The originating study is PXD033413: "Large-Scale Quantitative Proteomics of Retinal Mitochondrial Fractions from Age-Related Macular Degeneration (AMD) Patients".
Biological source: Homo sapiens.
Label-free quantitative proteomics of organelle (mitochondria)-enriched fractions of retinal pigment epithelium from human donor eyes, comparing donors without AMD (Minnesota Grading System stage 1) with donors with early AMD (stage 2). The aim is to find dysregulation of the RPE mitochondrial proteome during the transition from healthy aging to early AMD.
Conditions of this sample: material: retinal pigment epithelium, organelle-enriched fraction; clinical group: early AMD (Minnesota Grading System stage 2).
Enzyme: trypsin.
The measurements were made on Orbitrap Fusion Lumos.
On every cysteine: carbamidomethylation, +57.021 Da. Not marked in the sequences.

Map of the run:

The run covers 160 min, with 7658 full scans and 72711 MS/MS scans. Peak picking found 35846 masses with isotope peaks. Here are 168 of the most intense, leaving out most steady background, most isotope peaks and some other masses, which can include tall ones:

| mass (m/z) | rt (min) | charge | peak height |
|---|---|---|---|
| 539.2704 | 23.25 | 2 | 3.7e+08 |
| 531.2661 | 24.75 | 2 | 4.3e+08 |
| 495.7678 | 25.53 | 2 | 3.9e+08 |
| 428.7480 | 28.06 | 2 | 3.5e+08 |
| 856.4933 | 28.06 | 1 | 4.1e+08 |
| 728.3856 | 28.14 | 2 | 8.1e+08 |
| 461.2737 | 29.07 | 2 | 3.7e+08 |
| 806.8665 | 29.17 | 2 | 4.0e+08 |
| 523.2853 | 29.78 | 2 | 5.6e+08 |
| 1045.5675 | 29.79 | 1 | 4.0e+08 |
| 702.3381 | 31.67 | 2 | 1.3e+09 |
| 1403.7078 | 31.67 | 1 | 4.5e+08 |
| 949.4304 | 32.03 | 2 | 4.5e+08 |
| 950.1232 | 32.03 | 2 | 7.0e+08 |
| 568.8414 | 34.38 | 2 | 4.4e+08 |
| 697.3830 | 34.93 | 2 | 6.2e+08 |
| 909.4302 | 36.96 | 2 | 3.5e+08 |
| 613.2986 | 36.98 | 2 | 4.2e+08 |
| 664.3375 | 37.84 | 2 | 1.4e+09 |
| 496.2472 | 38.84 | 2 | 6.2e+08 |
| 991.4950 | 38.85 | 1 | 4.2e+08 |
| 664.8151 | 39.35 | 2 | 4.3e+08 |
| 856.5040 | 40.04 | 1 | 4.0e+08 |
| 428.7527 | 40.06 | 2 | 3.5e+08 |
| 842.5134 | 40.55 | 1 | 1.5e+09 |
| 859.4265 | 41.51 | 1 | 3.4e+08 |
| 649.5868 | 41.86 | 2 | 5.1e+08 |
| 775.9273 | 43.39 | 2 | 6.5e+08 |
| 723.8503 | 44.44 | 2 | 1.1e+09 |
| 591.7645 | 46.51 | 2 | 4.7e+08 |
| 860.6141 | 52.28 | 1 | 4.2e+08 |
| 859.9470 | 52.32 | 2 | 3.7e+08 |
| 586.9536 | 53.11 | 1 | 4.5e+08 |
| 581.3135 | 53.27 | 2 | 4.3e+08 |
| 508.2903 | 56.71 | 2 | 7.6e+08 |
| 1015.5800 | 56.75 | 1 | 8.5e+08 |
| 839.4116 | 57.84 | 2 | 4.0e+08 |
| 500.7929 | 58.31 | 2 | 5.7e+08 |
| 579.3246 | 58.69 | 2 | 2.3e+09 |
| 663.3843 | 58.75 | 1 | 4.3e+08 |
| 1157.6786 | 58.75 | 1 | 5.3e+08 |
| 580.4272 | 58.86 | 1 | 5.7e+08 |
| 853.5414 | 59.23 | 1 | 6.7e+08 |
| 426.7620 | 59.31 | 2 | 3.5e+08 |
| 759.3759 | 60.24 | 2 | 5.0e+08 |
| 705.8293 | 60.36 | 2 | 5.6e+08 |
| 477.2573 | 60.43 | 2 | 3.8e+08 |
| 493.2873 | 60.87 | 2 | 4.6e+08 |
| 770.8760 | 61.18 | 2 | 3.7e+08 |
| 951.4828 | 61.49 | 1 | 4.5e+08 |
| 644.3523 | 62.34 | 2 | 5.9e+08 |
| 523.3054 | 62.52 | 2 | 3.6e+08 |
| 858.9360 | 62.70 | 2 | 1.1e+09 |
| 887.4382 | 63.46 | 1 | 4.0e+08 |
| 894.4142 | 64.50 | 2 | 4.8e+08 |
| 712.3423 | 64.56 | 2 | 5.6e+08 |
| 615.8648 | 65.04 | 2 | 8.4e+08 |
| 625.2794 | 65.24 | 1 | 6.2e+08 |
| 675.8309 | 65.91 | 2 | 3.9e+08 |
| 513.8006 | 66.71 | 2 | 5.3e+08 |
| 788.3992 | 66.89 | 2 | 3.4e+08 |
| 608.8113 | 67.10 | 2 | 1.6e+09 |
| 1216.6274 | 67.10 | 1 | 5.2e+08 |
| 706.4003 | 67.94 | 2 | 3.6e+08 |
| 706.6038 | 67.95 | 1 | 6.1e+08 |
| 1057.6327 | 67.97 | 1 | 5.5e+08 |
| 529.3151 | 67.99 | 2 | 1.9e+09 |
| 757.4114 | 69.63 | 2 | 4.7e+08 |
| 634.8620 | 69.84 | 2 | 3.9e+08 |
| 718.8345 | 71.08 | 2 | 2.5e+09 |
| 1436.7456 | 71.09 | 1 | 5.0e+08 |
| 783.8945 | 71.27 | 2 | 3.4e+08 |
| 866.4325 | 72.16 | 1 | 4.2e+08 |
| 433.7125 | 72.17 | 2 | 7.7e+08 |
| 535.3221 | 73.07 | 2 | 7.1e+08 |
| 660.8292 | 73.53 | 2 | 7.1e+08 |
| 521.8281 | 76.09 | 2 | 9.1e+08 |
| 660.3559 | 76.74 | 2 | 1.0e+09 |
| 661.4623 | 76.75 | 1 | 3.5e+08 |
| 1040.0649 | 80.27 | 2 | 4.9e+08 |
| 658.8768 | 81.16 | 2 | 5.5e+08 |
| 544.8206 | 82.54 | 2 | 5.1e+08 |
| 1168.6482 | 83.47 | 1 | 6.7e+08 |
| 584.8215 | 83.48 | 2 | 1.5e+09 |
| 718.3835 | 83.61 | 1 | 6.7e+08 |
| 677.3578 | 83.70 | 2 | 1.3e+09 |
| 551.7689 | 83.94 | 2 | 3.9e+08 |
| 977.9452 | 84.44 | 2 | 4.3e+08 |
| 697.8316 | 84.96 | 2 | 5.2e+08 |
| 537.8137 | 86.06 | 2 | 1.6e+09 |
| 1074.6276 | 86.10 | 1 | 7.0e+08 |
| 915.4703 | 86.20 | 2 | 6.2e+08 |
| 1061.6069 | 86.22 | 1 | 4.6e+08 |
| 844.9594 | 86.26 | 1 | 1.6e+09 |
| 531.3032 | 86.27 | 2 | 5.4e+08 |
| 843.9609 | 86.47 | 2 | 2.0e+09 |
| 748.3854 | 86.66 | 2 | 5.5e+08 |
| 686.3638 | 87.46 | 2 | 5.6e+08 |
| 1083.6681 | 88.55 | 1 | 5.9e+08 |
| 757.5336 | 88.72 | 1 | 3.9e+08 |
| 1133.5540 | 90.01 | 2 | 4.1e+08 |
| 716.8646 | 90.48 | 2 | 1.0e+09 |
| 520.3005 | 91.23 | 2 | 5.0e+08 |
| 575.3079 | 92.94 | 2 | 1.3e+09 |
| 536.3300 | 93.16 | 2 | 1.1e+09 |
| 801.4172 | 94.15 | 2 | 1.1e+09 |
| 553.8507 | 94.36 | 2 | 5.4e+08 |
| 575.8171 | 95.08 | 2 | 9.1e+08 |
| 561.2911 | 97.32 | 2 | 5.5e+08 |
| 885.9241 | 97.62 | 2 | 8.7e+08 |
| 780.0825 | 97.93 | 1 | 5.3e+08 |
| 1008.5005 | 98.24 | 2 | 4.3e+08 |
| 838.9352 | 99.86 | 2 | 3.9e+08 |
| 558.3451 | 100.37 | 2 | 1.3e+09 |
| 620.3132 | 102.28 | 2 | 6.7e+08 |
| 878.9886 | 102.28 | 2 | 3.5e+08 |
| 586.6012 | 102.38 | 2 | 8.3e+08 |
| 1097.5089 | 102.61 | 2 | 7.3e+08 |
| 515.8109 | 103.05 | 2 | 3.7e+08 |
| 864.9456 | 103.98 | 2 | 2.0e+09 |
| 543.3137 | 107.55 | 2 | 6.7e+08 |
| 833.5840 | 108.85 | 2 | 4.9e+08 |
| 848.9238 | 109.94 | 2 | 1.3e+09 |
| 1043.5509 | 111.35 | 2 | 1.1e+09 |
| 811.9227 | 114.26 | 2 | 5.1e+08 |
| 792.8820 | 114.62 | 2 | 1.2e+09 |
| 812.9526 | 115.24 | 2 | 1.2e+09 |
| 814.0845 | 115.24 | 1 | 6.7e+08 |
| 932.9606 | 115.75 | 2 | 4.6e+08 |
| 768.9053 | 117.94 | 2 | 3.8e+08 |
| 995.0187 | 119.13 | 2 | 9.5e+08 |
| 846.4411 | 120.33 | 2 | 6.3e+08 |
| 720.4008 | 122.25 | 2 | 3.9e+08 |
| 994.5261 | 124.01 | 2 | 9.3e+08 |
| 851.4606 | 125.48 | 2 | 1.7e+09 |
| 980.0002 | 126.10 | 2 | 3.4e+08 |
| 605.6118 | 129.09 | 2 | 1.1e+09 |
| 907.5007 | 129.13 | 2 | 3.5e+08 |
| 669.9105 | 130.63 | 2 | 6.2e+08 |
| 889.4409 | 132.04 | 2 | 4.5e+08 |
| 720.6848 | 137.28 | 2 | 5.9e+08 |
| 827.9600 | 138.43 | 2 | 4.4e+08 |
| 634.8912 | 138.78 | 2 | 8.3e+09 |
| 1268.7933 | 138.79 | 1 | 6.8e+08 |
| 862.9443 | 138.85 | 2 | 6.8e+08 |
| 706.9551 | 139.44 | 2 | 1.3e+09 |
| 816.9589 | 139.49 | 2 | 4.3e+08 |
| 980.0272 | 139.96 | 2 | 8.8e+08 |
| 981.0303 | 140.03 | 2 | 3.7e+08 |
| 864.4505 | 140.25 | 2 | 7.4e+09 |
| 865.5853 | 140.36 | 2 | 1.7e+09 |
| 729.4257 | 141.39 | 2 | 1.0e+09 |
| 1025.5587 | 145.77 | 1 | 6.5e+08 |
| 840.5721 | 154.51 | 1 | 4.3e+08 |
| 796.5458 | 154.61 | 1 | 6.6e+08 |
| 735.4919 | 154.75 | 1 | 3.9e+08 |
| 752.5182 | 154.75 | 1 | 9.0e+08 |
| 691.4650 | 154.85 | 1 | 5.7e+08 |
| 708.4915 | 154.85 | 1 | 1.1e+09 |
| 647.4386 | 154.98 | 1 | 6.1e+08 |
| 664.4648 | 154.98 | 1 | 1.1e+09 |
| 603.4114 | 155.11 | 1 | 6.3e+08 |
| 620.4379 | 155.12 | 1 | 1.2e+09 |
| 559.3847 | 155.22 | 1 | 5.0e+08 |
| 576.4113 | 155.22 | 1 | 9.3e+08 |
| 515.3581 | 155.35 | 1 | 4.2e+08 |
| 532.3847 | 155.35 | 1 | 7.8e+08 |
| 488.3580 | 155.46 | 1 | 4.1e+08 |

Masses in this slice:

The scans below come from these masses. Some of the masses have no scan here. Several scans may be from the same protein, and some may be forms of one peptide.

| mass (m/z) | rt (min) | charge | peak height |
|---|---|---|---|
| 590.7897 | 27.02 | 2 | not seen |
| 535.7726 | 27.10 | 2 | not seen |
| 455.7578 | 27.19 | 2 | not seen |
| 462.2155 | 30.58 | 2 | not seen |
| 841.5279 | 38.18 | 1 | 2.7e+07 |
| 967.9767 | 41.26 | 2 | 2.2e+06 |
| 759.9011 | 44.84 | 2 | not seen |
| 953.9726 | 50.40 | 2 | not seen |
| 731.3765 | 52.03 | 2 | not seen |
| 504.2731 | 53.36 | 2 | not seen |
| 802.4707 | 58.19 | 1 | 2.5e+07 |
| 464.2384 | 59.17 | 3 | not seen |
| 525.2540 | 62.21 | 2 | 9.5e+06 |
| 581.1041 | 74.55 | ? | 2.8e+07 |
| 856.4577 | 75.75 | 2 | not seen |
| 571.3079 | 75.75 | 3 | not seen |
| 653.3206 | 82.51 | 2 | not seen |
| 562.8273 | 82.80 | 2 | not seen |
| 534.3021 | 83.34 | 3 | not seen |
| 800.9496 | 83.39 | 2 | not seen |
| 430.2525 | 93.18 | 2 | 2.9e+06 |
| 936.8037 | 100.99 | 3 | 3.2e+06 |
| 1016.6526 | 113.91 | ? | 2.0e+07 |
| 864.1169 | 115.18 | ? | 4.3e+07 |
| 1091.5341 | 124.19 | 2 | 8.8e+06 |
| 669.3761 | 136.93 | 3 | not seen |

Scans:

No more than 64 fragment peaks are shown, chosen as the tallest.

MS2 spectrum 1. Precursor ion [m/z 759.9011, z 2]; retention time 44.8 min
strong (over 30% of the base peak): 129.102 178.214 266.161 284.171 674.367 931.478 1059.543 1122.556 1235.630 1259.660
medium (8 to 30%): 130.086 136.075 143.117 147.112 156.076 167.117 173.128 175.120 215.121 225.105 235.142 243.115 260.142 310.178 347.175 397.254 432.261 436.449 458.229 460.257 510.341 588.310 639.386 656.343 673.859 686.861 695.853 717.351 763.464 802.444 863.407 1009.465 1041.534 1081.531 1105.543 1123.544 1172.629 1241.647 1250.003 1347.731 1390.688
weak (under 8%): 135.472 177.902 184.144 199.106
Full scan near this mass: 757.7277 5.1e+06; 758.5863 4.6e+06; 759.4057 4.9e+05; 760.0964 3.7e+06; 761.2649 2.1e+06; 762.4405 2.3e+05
Marked peaks: 147.112 y1 +K, 284.171 y2 +H, 397.254 y3 +I, 510.341 y4 +L, 639.386 y5 +E, 802.444 y6 +Y, 931.478 y7 +E, 1059.543 y8 +Q, 1172.629 y9 +I, 1259.660 y10 +S, 1390.688 y11 +M, 695.853 y11(2+), 260.142 b2 +KM, 347.175 b3 +S, 460.257 b4 +I, 588.310 b5 +Q, 717.351 b6 +E, 1009.465 b8 +YE, 1122.556 b9 +L, 1235.630 b10 +I, 129.102 y1-H2O, 130.086 y1-NH3, 266.161 y2-H2O, 1041.534 y8-H2O, 1241.647 y10-H2O, 243.115 b2-NH3, 863.407 b7-NH3, 432.261 a4, 136.075 immonium Y
Ranking:
1. KMSIQEYELIHK, probability 0.99
Protein: Phosducin (PDC, P20941)

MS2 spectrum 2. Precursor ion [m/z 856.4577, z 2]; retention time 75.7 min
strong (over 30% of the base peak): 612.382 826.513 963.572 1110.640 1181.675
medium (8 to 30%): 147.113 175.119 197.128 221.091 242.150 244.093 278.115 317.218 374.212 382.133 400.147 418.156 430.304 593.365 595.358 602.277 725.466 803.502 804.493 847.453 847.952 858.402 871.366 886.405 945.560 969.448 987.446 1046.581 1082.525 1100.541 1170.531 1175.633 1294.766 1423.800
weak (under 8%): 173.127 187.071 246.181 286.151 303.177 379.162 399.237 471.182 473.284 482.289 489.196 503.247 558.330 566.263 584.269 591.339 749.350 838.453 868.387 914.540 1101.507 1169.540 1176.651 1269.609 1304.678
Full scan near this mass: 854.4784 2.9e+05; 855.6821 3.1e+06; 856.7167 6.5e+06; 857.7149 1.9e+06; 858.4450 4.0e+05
Marked peaks: 175.119 y1 +R, 303.177 y2 +Q, 612.382 y5 +PVI, 725.466 y6 +I, 826.513 y7 +T, 963.572 y8 +H, 482.289 y8(2+), 1110.640 y9 +F, 1181.675 y10 +A, 591.339 y10(2+), 1294.766 y11 +I, 1423.800 y12 +E, 418.156 b5, 602.277 b7 +IA, 749.350 b8 +F, 886.405 b9 +H, 987.446 b10 +T, 1100.541 b11 +I, 286.151 y2-NH3, 399.237 y3-NH3, 595.358 y5-NH3, 945.560 y8-H2O, 473.284 y8-H2O(2+), 400.147 b5-H2O, 584.269 b7-H2O, 868.387 b9-H2O, 969.448 b10-H2O, 1082.525 b11-H2O, 847.453 precursor-H2O(2+), 847.952 precursor-NH3(2+), 197.128 PV internal, 242.150 IQ internal
Ranking:
1. GGSSEIAFHTIPVIQR, probability 0.99
Protein: All-trans-retinol 13,14-reductase (RETSAT, Q6NUM9)
Probable second peptide in the scan: YGGEEEDQPIYLAVK, charge 2, m/z 855.91; its peaks: 147.113 y1, 221.091 b2, 246.181 y2, 278.115 b3, 317.218 y3, 430.304 y4, 593.365 y5, 803.502 y7, 1046.581 y9, 1175.633 y10, 1304.678 y11

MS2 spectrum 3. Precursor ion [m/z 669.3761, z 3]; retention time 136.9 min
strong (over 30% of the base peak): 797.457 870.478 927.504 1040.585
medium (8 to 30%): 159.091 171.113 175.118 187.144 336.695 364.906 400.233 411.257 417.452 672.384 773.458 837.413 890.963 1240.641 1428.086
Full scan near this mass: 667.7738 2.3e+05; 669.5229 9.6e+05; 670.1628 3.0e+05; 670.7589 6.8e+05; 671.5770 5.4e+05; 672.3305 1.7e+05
Marked peaks: 175.118 y1 +R, 672.384 y5, 336.695 y5(2+), 870.478 y7 +PT, 927.504 y8 +G, 1040.585 y9 +I, 171.113 b2 +GL, 159.091 immonium W
Ranking:
1. GLVNNAGVAGIIGPTPWLTR, probability 0.90
Protein: Retinol dehydrogenase 5 (RDH5, Q92781)

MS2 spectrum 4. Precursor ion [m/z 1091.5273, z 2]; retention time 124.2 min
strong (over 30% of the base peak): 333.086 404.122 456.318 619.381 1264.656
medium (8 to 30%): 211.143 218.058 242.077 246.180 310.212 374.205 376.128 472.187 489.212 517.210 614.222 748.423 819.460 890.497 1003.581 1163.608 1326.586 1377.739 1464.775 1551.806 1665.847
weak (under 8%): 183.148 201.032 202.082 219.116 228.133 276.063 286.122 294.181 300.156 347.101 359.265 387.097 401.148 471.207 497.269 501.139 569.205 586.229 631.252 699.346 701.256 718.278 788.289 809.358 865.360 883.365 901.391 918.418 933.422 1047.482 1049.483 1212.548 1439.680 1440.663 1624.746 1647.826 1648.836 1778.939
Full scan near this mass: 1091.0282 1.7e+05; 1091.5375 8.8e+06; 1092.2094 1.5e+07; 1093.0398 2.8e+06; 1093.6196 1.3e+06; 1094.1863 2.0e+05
Marked peaks: 246.180 y2 +VK, 359.265 y3 +I, 456.318 y4 +P, 619.381 y5 +Y, 748.423 y6 +E, 819.460 y7 +A, 890.497 y8 +A, 1003.581 y9 +L, 1163.608 y10 +C, 1264.656 y11 +T, 1377.739 y12 +L, 1464.775 y13 +S, 1551.806 y14 +S, 1665.847 y15 +N, 1778.939 y16 +L, 218.058 b2 +GC, 333.086 b3 +D, 404.122 b4 +A, 517.210 b5 +L, 631.252 b6 +N, 718.278 b7 +S, 1647.826 y15-H2O, 1648.836 y15-NH3, 614.222 b6-NH3, 701.256 b7-NH3, 788.289 b8-NH3, 376.128 a4, 489.212 a5, 183.148 PI-CO internal, 202.082 NS internal, 211.143 PI internal, 228.133 LN internal, 276.063 CD internal, 300.156 DAL internal, 310.212 PIV internal, 347.101 CDA internal, 374.205 YPI internal
Ranking:
1. GCDALNSSLTCLAAEYPIVK, probability 0.99
Protein: Phosducin (PDC, P20941)

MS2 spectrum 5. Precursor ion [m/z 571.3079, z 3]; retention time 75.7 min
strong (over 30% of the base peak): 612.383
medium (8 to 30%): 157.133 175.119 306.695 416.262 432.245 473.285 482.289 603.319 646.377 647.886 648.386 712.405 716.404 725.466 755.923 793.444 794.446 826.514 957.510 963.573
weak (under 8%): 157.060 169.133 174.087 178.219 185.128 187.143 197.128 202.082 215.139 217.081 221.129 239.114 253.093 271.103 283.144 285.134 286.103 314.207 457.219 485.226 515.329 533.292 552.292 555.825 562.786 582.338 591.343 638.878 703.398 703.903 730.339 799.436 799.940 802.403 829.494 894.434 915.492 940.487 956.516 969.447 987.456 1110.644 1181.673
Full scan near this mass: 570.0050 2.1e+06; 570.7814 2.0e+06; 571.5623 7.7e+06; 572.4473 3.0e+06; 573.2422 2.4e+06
Same neutral mass as scan 2, in a different charge state and at about the same time. The peaks in common include that scan's y5, y6, y7, y8, y8(2+), y9, y10 and y10(2+).
Marked peaks: 175.119 y1 +R, 416.262 y3 +IQ, 515.329 y4 +V, 612.383 y5 +P, 306.695 y5(2+), 725.466 y6 +I, 826.514 y7 +T, 963.573 y8 +H, 482.289 y8(2+), 1110.644 y9 +F, 555.825 y9(2+), 1181.673 y10 +A, 591.343 y10(2+), 647.886 y11(2+) +I, 712.405 y12(2+) +E, 755.923 y13(2+) +S, 799.436 y14(2+) +S, 202.082 b3 +GGS, 987.456 b10, 473.285 y8-H2O(2+), 582.338 y10-H2O(2+), 638.878 y11-H2O(2+), 703.398 y12-H2O(2+), 271.103 b4-H2O, 969.447 b10-H2O, 485.226 b10-H2O(2+), 174.087 a3, 169.133 PV-CO internal, 187.143 TI-CO internal, 197.128 PV internal, 215.139 TI internal, 217.081 SE internal, 239.114 HT internal, 285.134 FH internal, 457.219 AFHT internal, 648.386 y11(2+) M+1, 703.903 y12-H2O(2+) M+1, 799.940 y14(2+) M+1
Ranking:
1. GGSSEIAFHTIPVIQR, probability 0.99
Protein: All-trans-retinol 13,14-reductase (RETSAT, Q6NUM9)
Probable second peptide in the scan: ALYFITPTSK, charge 2, m/z 570.82; its peaks: 185.128 b2, 432.245 y4, 533.292 y5, 646.377 y6, 793.444 y7

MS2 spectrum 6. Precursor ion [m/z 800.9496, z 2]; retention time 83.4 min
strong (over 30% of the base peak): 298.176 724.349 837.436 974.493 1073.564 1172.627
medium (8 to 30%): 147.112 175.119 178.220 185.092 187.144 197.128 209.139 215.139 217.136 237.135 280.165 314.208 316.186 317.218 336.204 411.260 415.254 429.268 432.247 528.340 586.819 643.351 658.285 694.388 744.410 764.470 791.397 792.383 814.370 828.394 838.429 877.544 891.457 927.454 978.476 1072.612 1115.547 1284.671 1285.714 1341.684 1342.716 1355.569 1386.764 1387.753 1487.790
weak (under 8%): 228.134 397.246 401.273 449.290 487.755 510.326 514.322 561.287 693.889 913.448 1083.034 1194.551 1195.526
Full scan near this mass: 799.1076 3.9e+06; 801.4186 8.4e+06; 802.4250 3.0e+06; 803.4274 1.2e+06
Marked peaks: 147.112 y1 +K, 317.218 y3 +GI, 432.247 y4 +D, 561.287 y5 +E, 724.349 y6 +Y, 837.436 y7 +I, 974.493 y8 +H, 487.755 y8(2+), 1073.564 y9 +V, 1172.627 y10 +V, 586.819 y10(2+), 1285.714 y11 +I, 643.351 y11(2+), 1386.764 y12 +T, 693.889 y12(2+), 1487.790 y13 +T, 744.410 y13(2+), 215.139 b2 +IT, 316.186 b3 +T, 429.268 b4 +I, 528.340 b5 +V, 764.470 b7 +VH, 877.544 b8 +I, 1284.671 b11 +YED, 1341.684 b12 +G, 197.128 b2-H2O, 298.176 b3-H2O, 411.260 b4-H2O, 510.326 b5-H2O, 187.144 a2, 401.273 a4, 209.139 VH-CO internal, 237.135 VH internal, 314.208 TIV internal, 336.204 VVH internal, 415.254 TTIV internal, 449.290 IVVH internal, 694.388 y12(2+) M+1
Ranking:
1. ITTIVVHIYEDGIK, probability 0.99
Protein: Phosducin (PDC, P20941)

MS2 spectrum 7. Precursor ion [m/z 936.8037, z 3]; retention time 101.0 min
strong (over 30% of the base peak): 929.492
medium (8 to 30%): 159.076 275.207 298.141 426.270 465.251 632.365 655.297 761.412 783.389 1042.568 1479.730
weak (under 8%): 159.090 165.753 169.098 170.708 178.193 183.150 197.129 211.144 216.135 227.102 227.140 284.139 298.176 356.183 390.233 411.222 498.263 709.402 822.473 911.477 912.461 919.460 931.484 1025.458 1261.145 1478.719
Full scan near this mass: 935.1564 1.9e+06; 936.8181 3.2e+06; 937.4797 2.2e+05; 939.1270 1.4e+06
Marked peaks: -
Ranking: not identified

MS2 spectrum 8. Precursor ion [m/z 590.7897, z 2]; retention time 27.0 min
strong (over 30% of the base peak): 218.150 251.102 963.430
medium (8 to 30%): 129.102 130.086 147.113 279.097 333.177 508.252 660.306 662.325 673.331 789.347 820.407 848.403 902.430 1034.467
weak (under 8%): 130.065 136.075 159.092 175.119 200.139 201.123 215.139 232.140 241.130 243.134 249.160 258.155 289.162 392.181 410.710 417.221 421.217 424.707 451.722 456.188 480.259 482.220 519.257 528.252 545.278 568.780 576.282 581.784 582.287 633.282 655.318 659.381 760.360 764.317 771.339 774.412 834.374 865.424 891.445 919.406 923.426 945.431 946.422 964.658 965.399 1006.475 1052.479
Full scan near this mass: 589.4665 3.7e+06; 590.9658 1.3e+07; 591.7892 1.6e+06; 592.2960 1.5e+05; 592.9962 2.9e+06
Marked peaks: 147.113 y1 +K, 218.150 y2 +A, 333.177 y3 +D, 519.257 y4 +W, 576.282 y5 +G, 673.331 y6 +P, 760.360 y7 +S, 923.426 y8 +Y, 258.155 b2 +TR, 421.217 b3 +Y, 508.252 b4 +S, 662.325 b6 +PG, 848.403 b7 +W, 424.707 b7(2+), 963.430 b8 +D, 482.220 b8(2+), 1034.467 b9 +A, 129.102 y1-H2O, 130.086 y1-NH3, 200.139 y2-H2O, 201.123 y2-NH3, 655.318 y6-H2O, 241.130 b2-NH3, 945.431 b8-H2O, 480.259 a4, 820.407 a7, 1006.475 a9, 581.784 precursor-H2O(2+), 251.102 YS internal, 456.188 PGWD internal, 136.075 immonium Y, 159.092 immonium W, 582.287 precursor-H2O(2+) M+1
Ranking:
1. TRYSPGWDAK, probability 0.99
Protein: Retinol dehydrogenase 5 (RDH5, Q92781)
Probable second peptide in the scan: DYLEDQQGGR, charge 2, m/z 590.76; its peaks: 175.119 y1, 232.140 y2, 279.097 b2, 289.162 y3, 392.181 b3, 417.221 y4, 545.278 y5, 660.306 y6, 789.347 y7, 902.430 y8

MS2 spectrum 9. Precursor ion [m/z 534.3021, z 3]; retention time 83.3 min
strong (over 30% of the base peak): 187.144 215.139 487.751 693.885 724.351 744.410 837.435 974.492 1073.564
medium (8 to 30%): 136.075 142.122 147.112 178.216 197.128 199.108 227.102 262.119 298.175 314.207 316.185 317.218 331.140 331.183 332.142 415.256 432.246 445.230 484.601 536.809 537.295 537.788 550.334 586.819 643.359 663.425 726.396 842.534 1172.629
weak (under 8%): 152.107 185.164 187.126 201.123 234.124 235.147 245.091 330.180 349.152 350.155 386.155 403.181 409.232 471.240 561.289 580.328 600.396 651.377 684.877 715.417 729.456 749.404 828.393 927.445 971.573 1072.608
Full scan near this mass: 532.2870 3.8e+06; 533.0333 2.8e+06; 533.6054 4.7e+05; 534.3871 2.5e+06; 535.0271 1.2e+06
The same neutral mass as scan 6, in a different charge state and at about the same time. The peaks in common include that scan's y8, y8(2+), y9, y10, y10(2+), y11(2+), y12(2+) and y13(2+).
Marked peaks: 147.112 y1 +K, 317.218 y3 +GI, 432.246 y4 +D, 561.289 y5 +E, 724.351 y6 +Y, 837.435 y7 +I, 974.492 y8 +H, 487.751 y8(2+), 1073.564 y9 +V, 1172.629 y10 +V, 586.819 y10(2+), 643.359 y11(2+) +I, 693.885 y12(2+) +T, 744.410 y13(2+) +T, 215.139 b2 +IT, 316.185 b3 +T, 684.877 y12-H2O(2+), 197.128 b2-H2O, 298.175 b3-H2O, 187.144 a2, 314.207 TIV internal, 415.256 TTIV internal, 136.075 immonium Y
Ranking:
1. ITTIVVHIYEDGIK, probability 0.99
Protein: Phosducin (PDC, P20941)

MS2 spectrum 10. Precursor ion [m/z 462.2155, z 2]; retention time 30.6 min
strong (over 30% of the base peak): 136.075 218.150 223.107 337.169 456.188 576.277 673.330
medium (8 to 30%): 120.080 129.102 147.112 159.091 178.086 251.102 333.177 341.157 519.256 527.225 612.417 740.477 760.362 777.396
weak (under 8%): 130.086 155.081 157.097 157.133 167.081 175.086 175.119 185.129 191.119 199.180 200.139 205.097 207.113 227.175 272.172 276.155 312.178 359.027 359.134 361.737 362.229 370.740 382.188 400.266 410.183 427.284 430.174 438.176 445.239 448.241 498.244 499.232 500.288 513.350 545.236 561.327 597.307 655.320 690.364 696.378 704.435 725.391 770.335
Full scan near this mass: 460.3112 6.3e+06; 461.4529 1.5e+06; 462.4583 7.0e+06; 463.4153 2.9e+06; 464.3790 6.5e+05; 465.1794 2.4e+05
Relative to scan 8, the neutral mass is about 257.15 Da lighter. The peaks in common include that scan's y1, y2, y3, y4, y5, y6 and y7. Moved by the same mass: scan 8's b4 to 251.102 (b2 here).
Marked peaks: 147.112 y1 +K, 218.150 y2 +A, 333.177 y3 +D, 519.256 y4 +W, 576.277 y5 +G, 673.330 y6 +P, 337.169 y6(2+), 760.362 y7 +S, 251.102 b2 +YS, 129.102 y1-H2O, 130.086 y1-NH3, 200.139 y2-H2O, 655.320 y6-H2O, 223.107 a2, 155.081 PG internal, 359.134 GWD internal, 430.174 GWDA internal, 456.188 PGWD internal, 527.225 PGWDA internal, 136.075 immonium Y, 159.091 immonium W
Ranking:
1. YSPGWDAK, probability 0.99
Protein: Retinol dehydrogenase 5 (RDH5, Q92781)
Probable second peptide in the scan: ALQVLKPR, charge 2, m/z 462.80; its peaks: 175.119 y1, 185.129 b2, 272.172 y2, 400.266 y3, 513.350 y4, 612.417 y5, 740.477 y6

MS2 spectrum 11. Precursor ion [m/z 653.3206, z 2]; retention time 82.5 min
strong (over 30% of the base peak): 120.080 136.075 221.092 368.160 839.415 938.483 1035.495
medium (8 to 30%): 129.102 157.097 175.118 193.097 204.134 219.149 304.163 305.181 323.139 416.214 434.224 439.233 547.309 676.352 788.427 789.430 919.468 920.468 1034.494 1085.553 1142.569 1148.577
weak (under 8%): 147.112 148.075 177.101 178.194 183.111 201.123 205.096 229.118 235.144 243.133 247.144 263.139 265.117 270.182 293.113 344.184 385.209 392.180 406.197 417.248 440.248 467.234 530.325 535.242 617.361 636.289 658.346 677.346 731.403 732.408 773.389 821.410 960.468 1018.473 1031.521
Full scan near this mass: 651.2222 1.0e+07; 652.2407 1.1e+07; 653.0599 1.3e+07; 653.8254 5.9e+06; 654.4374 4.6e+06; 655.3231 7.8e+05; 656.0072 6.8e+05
Marked peaks: 147.112 y1 +K, 204.134 y2 +G, 305.181 y3 +T, 434.224 y4 +E, 547.309 y5 +L, 676.352 y6 +E, 839.415 y7 +Y, 938.483 y8 +V, 1085.553 y9 +F, 1142.569 y10 +G, 221.092 b2 +YG, 368.160 b3 +F, 467.234 b4 +V, 129.102 y1-H2O, 416.214 y4-H2O, 658.346 y6-H2O, 821.410 y7-H2O, 920.468 y8-H2O, 193.097 a2, 439.233 a4, 177.101 GF-CO internal, 205.096 GF internal, 219.149 FV-CO internal, 235.144 VY-CO internal, 243.133 EL internal, 247.144 FV internal, 263.139 VY internal, 265.117 YE-CO internal, 293.113 YE internal, 344.184 LET internal, 392.180 VYE internal, 406.197 YEL internal, 535.242 YELE internal, 120.080 immonium F, 136.075 immonium Y
Ranking:
1. YGFVYELETGK, probability 0.99
Protein: Phosducin (PDC, P20941)
Probable second peptide in the scan: GVIDMGNSLIER, charge 2, m/z 652.34; its peaks: 157.097 b2, 175.118 y1, 270.182 b3, 304.163 y2, 385.209 b4, 417.248 y3, 530.325 y4, 617.361 y5, 731.403 y6, 788.427 y7, 919.468 y8, 1034.494 y9

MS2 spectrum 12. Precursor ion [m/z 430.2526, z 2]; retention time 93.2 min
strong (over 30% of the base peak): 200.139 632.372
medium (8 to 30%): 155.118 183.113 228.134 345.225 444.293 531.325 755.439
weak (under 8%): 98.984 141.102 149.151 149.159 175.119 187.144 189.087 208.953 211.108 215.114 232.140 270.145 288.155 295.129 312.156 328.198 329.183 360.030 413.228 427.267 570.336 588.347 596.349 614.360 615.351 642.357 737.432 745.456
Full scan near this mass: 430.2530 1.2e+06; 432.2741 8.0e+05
Marked peaks: 175.119 y1 +R, 232.140 y2 +G, 345.225 y3 +L, 444.293 y4 +V, 531.325 y5 +S, 632.372 y6 +T, 745.456 y7 +I, 228.134 b2 +NI, 329.183 b3 +T, 215.114 y2-NH3, 328.198 y3-NH3, 427.267 y4-NH3, 614.360 y6-H2O, 615.351 y6-NH3, 211.108 b2-NH3, 312.156 b3-NH3, 200.139 a2, 189.087 TS internal, 270.145 TSV-H2O internal, 288.155 TSV internal
Ranking:
1. NITSVLGR, probability 0.99
Protein: Retinol dehydrogenase 5 (RDH5, Q92781)

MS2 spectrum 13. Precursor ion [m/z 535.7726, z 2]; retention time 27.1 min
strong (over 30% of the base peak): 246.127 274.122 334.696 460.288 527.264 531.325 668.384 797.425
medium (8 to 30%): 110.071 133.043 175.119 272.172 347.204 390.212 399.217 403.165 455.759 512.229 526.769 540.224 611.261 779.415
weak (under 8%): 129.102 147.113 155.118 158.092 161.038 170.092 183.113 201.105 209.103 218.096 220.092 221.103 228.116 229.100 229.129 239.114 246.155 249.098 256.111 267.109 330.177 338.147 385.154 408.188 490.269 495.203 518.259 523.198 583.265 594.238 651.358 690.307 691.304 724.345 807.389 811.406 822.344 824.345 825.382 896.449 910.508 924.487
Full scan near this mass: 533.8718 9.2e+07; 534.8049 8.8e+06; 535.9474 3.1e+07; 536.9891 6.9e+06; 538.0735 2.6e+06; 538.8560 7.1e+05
Marked peaks: 175.119 y1 +R, 246.155 y2 +A, 347.204 y3 +T, 460.288 y4 +L, 531.325 y5 +A, 668.384 y6 +H, 334.696 y6(2+), 797.425 y7 +E, 399.217 y7(2+), 910.508 y8 +L, 455.759 y8(2+), 274.122 b2 +CL, 403.165 b3 +E, 540.224 b4 +H, 611.261 b5 +A, 724.345 b6 +L, 158.092 y1-NH3, 229.129 y2-NH3, 330.177 y3-NH3, 651.358 y6-NH3, 779.415 y7-H2O, 390.212 y7-H2O(2+), 256.111 b2-H2O, 385.154 b3-H2O, 807.389 b7-H2O, 133.043 a1, 246.127 a2, 512.229 a4, 583.265 a5, 526.769 precursor-H2O(2+), 527.264 precursor-NH3(2+), 209.103 HA internal, 239.114 EH-CO internal, 249.098 EH-H2O internal, 267.109 EH internal, 338.147 EHA internal, 110.071 immonium H
Ranking:
1. CLEHALTAR, probability 0.99
Protein: Retinol dehydrogenase 5 (RDH5, Q92781)

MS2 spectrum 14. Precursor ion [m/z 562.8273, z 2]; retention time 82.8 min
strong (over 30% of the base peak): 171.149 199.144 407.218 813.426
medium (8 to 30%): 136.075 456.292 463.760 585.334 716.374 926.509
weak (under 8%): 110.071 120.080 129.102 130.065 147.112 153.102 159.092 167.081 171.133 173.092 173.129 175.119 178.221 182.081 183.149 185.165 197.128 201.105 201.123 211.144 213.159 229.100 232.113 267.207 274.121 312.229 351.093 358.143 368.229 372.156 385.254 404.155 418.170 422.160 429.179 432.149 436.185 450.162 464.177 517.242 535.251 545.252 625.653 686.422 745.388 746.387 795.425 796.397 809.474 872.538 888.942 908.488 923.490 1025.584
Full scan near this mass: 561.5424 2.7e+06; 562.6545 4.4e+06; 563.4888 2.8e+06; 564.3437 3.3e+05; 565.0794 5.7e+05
Marked peaks: 175.119 y1 +R, 813.426 y6, 407.218 y6(2+), 926.509 y7 +I, 463.760 y7(2+), 1025.584 y8 +V, 199.144 b2 +VV, 312.229 b3 +I, 795.425 y6-H2O, 796.397 y6-NH3, 171.149 a2, 185.165 VI-CO internal, 213.159 VI internal, 136.075 immonium Y
Ranking:
1. VVILKYM(+15.99)SR, probability 0.98
Protein: Neuronal acetylcholine receptor subunit alpha-9 (CHRNA9, Q9UGM1)

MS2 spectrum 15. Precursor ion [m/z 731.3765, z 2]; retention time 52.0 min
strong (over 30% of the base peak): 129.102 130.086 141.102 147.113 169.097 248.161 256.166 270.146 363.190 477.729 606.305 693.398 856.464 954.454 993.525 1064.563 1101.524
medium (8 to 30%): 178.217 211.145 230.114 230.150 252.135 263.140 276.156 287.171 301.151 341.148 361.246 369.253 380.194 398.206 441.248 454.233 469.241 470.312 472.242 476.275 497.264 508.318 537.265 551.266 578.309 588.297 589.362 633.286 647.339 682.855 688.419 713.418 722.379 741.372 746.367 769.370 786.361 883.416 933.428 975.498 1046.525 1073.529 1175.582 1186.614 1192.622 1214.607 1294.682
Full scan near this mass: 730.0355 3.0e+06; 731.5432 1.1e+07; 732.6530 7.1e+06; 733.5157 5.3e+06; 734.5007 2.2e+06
Marked peaks: 147.113 y1 +K, 248.161 y2 +T, 361.246 y3 +L, 508.318 y4 +F, 693.398 y7 +GGA, 856.464 y8 +Y, 993.525 y9 +H, 497.264 y9(2+), 1064.563 y10 +A, 1192.622 y11 +Q, 647.339 y12(2+) +T, 682.855 y13(2+) +A, 169.097 b2 +PA, 270.146 b3 +T, 398.206 b4 +Q, 469.241 b5 +A, 606.305 b6 +H, 769.370 b7 +Y, 883.416 b9 +GG, 954.454 b10 +A, 477.729 b10(2+), 1101.524 b11 +F, 551.266 b11(2+), 1214.607 b12 +L, 129.102 y1-H2O, 130.086 y1-NH3, 230.150 y2-H2O, 975.498 y9-H2O, 1175.582 y11-NH3, 252.135 b3-H2O, 380.194 b4-H2O, 588.297 b6-H2O, 141.102 a2, 441.248 a5, 578.309 a6, 741.372 a7, 1073.529 a11, 1186.614 a12, 722.379 precursor-H2O(2+), 230.114 TQ internal, 301.151 ATQ internal
Ranking:
1. PATQAHYGGAFLTK, probability 0.99
Protein: Retinol dehydrogenase 5 (RDH5, Q92781)

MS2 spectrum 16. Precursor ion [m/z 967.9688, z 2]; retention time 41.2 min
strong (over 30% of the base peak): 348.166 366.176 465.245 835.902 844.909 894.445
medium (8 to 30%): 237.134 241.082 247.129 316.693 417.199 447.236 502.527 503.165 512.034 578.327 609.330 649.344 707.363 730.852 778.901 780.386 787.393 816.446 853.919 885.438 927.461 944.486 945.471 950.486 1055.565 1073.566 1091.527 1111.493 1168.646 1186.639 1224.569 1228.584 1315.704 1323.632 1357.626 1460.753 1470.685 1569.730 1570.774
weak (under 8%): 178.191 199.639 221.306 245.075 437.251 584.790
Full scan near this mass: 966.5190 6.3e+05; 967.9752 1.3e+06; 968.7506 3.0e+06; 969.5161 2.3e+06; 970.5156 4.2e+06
Marked peaks: 247.129 y2 +VE, 1091.527 y9, 1228.584 y10 +H, 1357.626 y11 +E, 1470.685 y12 +L, 853.919 y14(2+) +HV, 366.176 b3 +EVH, 465.245 b4 +V, 578.327 b5 +L, 707.363 b6 +E, 945.471 b8 +HT, 1073.566 b9 +K, 1186.639 b10 +I, 1315.704 b11 +E, 787.393 b13(2+) +EE, 844.909 b14(2+) +D, 894.445 b15(2+) +V, 348.166 b3-H2O, 447.236 b4-H2O, 927.461 b8-H2O, 1055.565 b9-H2O, 1168.646 b10-H2O, 649.344 b11-H2O(2+), 835.902 b14-H2O(2+), 885.438 b15-H2O(2+), 437.251 a4, 237.134 VH internal, 245.075 ED internal, 503.165 EEED internal
Ranking:
1. EVHVLEHTKIEEEDVE, probability 0.99
Protein: Phosducin (PDC, P20941)

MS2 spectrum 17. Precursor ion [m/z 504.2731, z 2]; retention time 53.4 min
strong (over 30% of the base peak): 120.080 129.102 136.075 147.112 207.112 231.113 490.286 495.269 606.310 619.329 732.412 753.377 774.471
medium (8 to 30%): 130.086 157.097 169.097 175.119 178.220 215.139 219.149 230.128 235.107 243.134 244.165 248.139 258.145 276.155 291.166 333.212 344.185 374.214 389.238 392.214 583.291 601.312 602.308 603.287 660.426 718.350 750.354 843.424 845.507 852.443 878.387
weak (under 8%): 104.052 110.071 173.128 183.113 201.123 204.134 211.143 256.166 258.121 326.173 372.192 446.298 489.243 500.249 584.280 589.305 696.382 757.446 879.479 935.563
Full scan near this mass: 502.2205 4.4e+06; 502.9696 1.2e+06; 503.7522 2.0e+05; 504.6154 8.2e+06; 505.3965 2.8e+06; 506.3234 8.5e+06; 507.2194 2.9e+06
Marked peaks: 147.112 y1 +K, 276.155 y2 +E, 389.238 y3 +I, 490.286 y4 +T, 619.329 y5 +E, 732.412 y6 +L, 879.479 y7 +F, 129.102 y1-H2O, 130.086 y1-NH3, 258.145 y2-H2O, 602.308 y5-NH3, 258.121 b2-H2O, 372.192 b3-NH3, 500.249 b4-H2O, 843.424 b7-H2O, 248.139 a2, 495.269 precursor-H2O(2+), 120.080 immonium F
Ranking:
1. QFLETIEK, probability 0.99
Protein: Phosducin (PDC, P20941)
Probable second peptide in the scan: YANTLLSVK, charge 2, m/z 504.79; its peaks: 235.107 b2, 333.212 y3, 446.298 y4, 660.426 y6, 774.471 y7, 845.507 y8

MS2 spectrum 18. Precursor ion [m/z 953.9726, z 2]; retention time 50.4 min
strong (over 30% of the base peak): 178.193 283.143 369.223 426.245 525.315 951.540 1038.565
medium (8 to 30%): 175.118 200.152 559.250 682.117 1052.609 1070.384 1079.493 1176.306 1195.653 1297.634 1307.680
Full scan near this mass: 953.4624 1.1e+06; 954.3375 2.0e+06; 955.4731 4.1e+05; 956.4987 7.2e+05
Marked peaks: 175.118 y1 +R, 369.223 y3 +PP, 426.245 y4 +G, 525.315 y5 +V, 1195.653 y11, 283.143 a2
Ranking:
1. FYAGGSERSGQ(+0.98)QIVGPPR, probability 0.45
2. FYAGGSERSGQQ(+0.98)IVGPPR, probability 0.35
3. FYAGGSERSGQQIVGPPR at M+1, probability 0.05
Protein: NSFL1 cofactor p47 (NSFL1C, Q9UNZ2)

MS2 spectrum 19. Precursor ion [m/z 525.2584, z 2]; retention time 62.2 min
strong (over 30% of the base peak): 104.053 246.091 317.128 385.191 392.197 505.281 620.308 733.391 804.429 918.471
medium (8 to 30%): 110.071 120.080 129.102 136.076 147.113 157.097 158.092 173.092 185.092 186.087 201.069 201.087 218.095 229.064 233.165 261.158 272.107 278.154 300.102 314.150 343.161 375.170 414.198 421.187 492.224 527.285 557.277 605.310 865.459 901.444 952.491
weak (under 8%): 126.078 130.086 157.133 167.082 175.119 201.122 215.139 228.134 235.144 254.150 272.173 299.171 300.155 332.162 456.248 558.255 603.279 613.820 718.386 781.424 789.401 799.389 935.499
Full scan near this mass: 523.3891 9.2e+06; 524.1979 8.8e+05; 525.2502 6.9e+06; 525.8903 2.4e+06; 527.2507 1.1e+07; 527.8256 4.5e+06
Marked peaks: 147.113 y1 +K, 278.154 y2 +M, 392.197 y3 +N, 505.281 y4 +L, 620.308 y5 +D, 733.391 y6 +L, 804.429 y7 +A, 918.471 y8 +N, 246.091 b2 +MN, 317.128 b3 +A, 129.102 y1-H2O, 130.086 y1-NH3, 375.170 y3-NH3, 603.279 y5-NH3, 901.444 y8-NH3, 229.064 b2-NH3, 300.102 b3-NH3, 218.095 a2, 158.092 NA-CO internal, 186.087 NA internal, 228.134 LN internal, 299.171 NAL internal, 300.155 ALD internal, 343.161 DLN internal, 414.198 NALD internal, 456.248 LDLN internal, 104.053 immonium M
Ranking:
1. MNALDLNMK, probability 0.99
Protein: Heme oxygenase 2 (HMOX2, P30519)

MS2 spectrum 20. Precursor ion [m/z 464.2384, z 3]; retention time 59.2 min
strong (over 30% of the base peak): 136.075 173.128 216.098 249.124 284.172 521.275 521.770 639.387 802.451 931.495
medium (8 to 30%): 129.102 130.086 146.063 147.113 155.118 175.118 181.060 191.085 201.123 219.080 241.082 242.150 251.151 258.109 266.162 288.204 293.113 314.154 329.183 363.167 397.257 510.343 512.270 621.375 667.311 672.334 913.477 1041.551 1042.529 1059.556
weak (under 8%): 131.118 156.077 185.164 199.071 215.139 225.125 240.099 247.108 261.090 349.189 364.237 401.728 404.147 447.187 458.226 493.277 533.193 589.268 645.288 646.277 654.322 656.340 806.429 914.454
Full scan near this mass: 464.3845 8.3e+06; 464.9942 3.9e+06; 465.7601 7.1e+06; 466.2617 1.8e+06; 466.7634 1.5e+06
Relative to scan 1, the neutral mass is about 128.09 Da lighter. The peaks in common include scan 1's y1, y2, y3, y4, y5, y6, y7 and y8. Shifted by that mass: scan 1's b3 to 219.080 (b2 here), b6 to 589.268 (b5 here).
Marked peaks: 147.113 y1 +K, 284.172 y2 +H, 397.257 y3 +I, 510.343 y4 +L, 639.387 y5 +E, 802.451 y6 +Y, 401.728 y6(2+), 931.495 y7 +E, 1059.556 y8 +Q, 219.080 b2 +MS, 589.268 b5 +IQE, 129.102 y1-H2O, 130.086 y1-NH3, 266.162 y2-H2O, 621.375 y5-H2O, 913.477 y7-H2O, 1041.551 y8-H2O, 1042.529 y8-NH3, 521.275 y8-H2O(2+), 521.770 y8-NH3(2+), 314.154 b3-H2O, 191.085 a2, 173.128 SI-CO internal, 201.123 SI internal, 240.099 QE-H2O internal, 242.150 IQ internal, 251.151 IH internal, 258.109 QE internal, 293.113 EY internal, 329.183 SIQ internal, 364.237 LIH internal, 458.226 SIQE internal, 493.277 ELIH internal, 136.075 immonium Y
Ranking:
1. MSIQEYELIHK, probability 0.99
Protein: Phosducin (PDC, P20941)

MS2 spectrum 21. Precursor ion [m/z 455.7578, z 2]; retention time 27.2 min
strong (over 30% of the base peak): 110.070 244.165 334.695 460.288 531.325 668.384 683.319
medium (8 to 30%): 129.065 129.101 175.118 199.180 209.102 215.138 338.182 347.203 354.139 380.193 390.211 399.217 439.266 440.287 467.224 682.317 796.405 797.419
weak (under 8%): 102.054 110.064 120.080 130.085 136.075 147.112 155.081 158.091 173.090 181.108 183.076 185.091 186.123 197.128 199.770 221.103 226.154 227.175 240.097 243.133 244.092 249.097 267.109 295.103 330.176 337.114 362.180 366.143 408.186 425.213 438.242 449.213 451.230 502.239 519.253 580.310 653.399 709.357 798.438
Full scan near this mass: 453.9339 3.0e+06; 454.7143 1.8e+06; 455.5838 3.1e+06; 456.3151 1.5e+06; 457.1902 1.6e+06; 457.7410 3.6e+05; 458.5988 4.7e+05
Relative to scan 13, the neutral mass is about 160.03 Da lighter. Shared peaks include scan 13's y1, y3, y4, y5, y6, y6(2+), y7 and y7(2+). Shifted by that mass: scan 13's b3 to 243.133 (b2 here), b4 to 380.193 (b3 here), b5 to 451.230 (b4 here).
Marked peaks: 175.118 y1 +R, 347.203 y3 +TA, 460.288 y4 +L, 531.325 y5 +A, 668.384 y6 +H, 334.695 y6(2+), 797.419 y7 +E, 399.217 y7(2+), 243.133 b2 +LE, 380.193 b3 +H, 451.230 b4 +A, 158.091 y1-NH3, 330.176 y3-NH3, 390.211 y7-H2O(2+), 362.180 b3-H2O, 215.138 a2, 155.081 TA-H2O internal, 173.090 TA internal, 181.108 HA-CO internal, 209.102 HA internal, 249.097 EH-H2O internal, 267.109 EH internal, 102.054 immonium E, 110.070 immonium H
Ranking:
1. LEHALTAR, probability 0.99
Protein: Retinol dehydrogenase 5 (RDH5, Q92781)

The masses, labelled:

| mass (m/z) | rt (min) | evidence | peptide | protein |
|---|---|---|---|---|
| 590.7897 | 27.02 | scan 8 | TRYSPGWDAK | RDH5 |
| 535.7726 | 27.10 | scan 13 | CLEHALTAR | RDH5 |
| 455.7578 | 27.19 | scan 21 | LEHALTAR | RDH5 |
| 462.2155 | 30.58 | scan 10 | YSPGWDAK | RDH5 |
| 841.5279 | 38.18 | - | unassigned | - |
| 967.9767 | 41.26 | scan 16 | EVHVLEHTKIEEEDVE | PDC |
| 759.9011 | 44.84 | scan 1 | KMSIQEYELIHK | PDC |
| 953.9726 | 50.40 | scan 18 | FYAGGSERSGQ(+0.98)QIVGPPR (uncertain) | NSFL1C |
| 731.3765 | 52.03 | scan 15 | PATQAHYGGAFLTK | RDH5 |
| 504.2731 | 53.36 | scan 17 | QFLETIEK | PDC |
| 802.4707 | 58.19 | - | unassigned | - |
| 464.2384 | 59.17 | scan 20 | MSIQEYELIHK | PDC |
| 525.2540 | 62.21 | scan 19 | MNALDLNMK | HMOX2 |
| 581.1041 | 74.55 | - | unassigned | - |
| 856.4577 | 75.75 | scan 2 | GGSSEIAFHTIPVIQR | RETSAT |
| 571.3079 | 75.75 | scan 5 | GGSSEIAFHTIPVIQR | RETSAT |
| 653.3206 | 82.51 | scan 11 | YGFVYELETGK | PDC |
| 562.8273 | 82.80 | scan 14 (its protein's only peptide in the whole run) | VVILKYM(+15.99)SR | CHRNA9 (rests on one peptide) |
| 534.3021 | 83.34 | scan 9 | ITTIVVHIYEDGIK | PDC |
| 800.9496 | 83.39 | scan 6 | ITTIVVHIYEDGIK | PDC |
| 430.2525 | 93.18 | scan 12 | NITSVLGR | RDH5 |
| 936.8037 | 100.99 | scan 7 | unassigned | - |
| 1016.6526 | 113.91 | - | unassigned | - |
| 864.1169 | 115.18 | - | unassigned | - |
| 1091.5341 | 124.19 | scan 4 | GCDALNSSLTCLAAEYPIVK | PDC |
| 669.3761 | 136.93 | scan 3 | GLVNNAGVAGIIGPTPWLTR | RDH5 |

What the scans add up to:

- Scans 1, 4, 6, 9, 11, 16, 17 and 20: 7 peptides of Phosducin (PDC, P20941). These scans cover residues 71-82, 111-129, 133-166 and 231-246 of its 246 residues.
- Scans 3, 8, 10, 12, 13, 15 and 21: 7 peptides of Retinol dehydrogenase 5 (RDH5, Q92781). These scans cover residues 107-126, 160-167, 231-244, 267-275 and 279-288 of its 318 residues.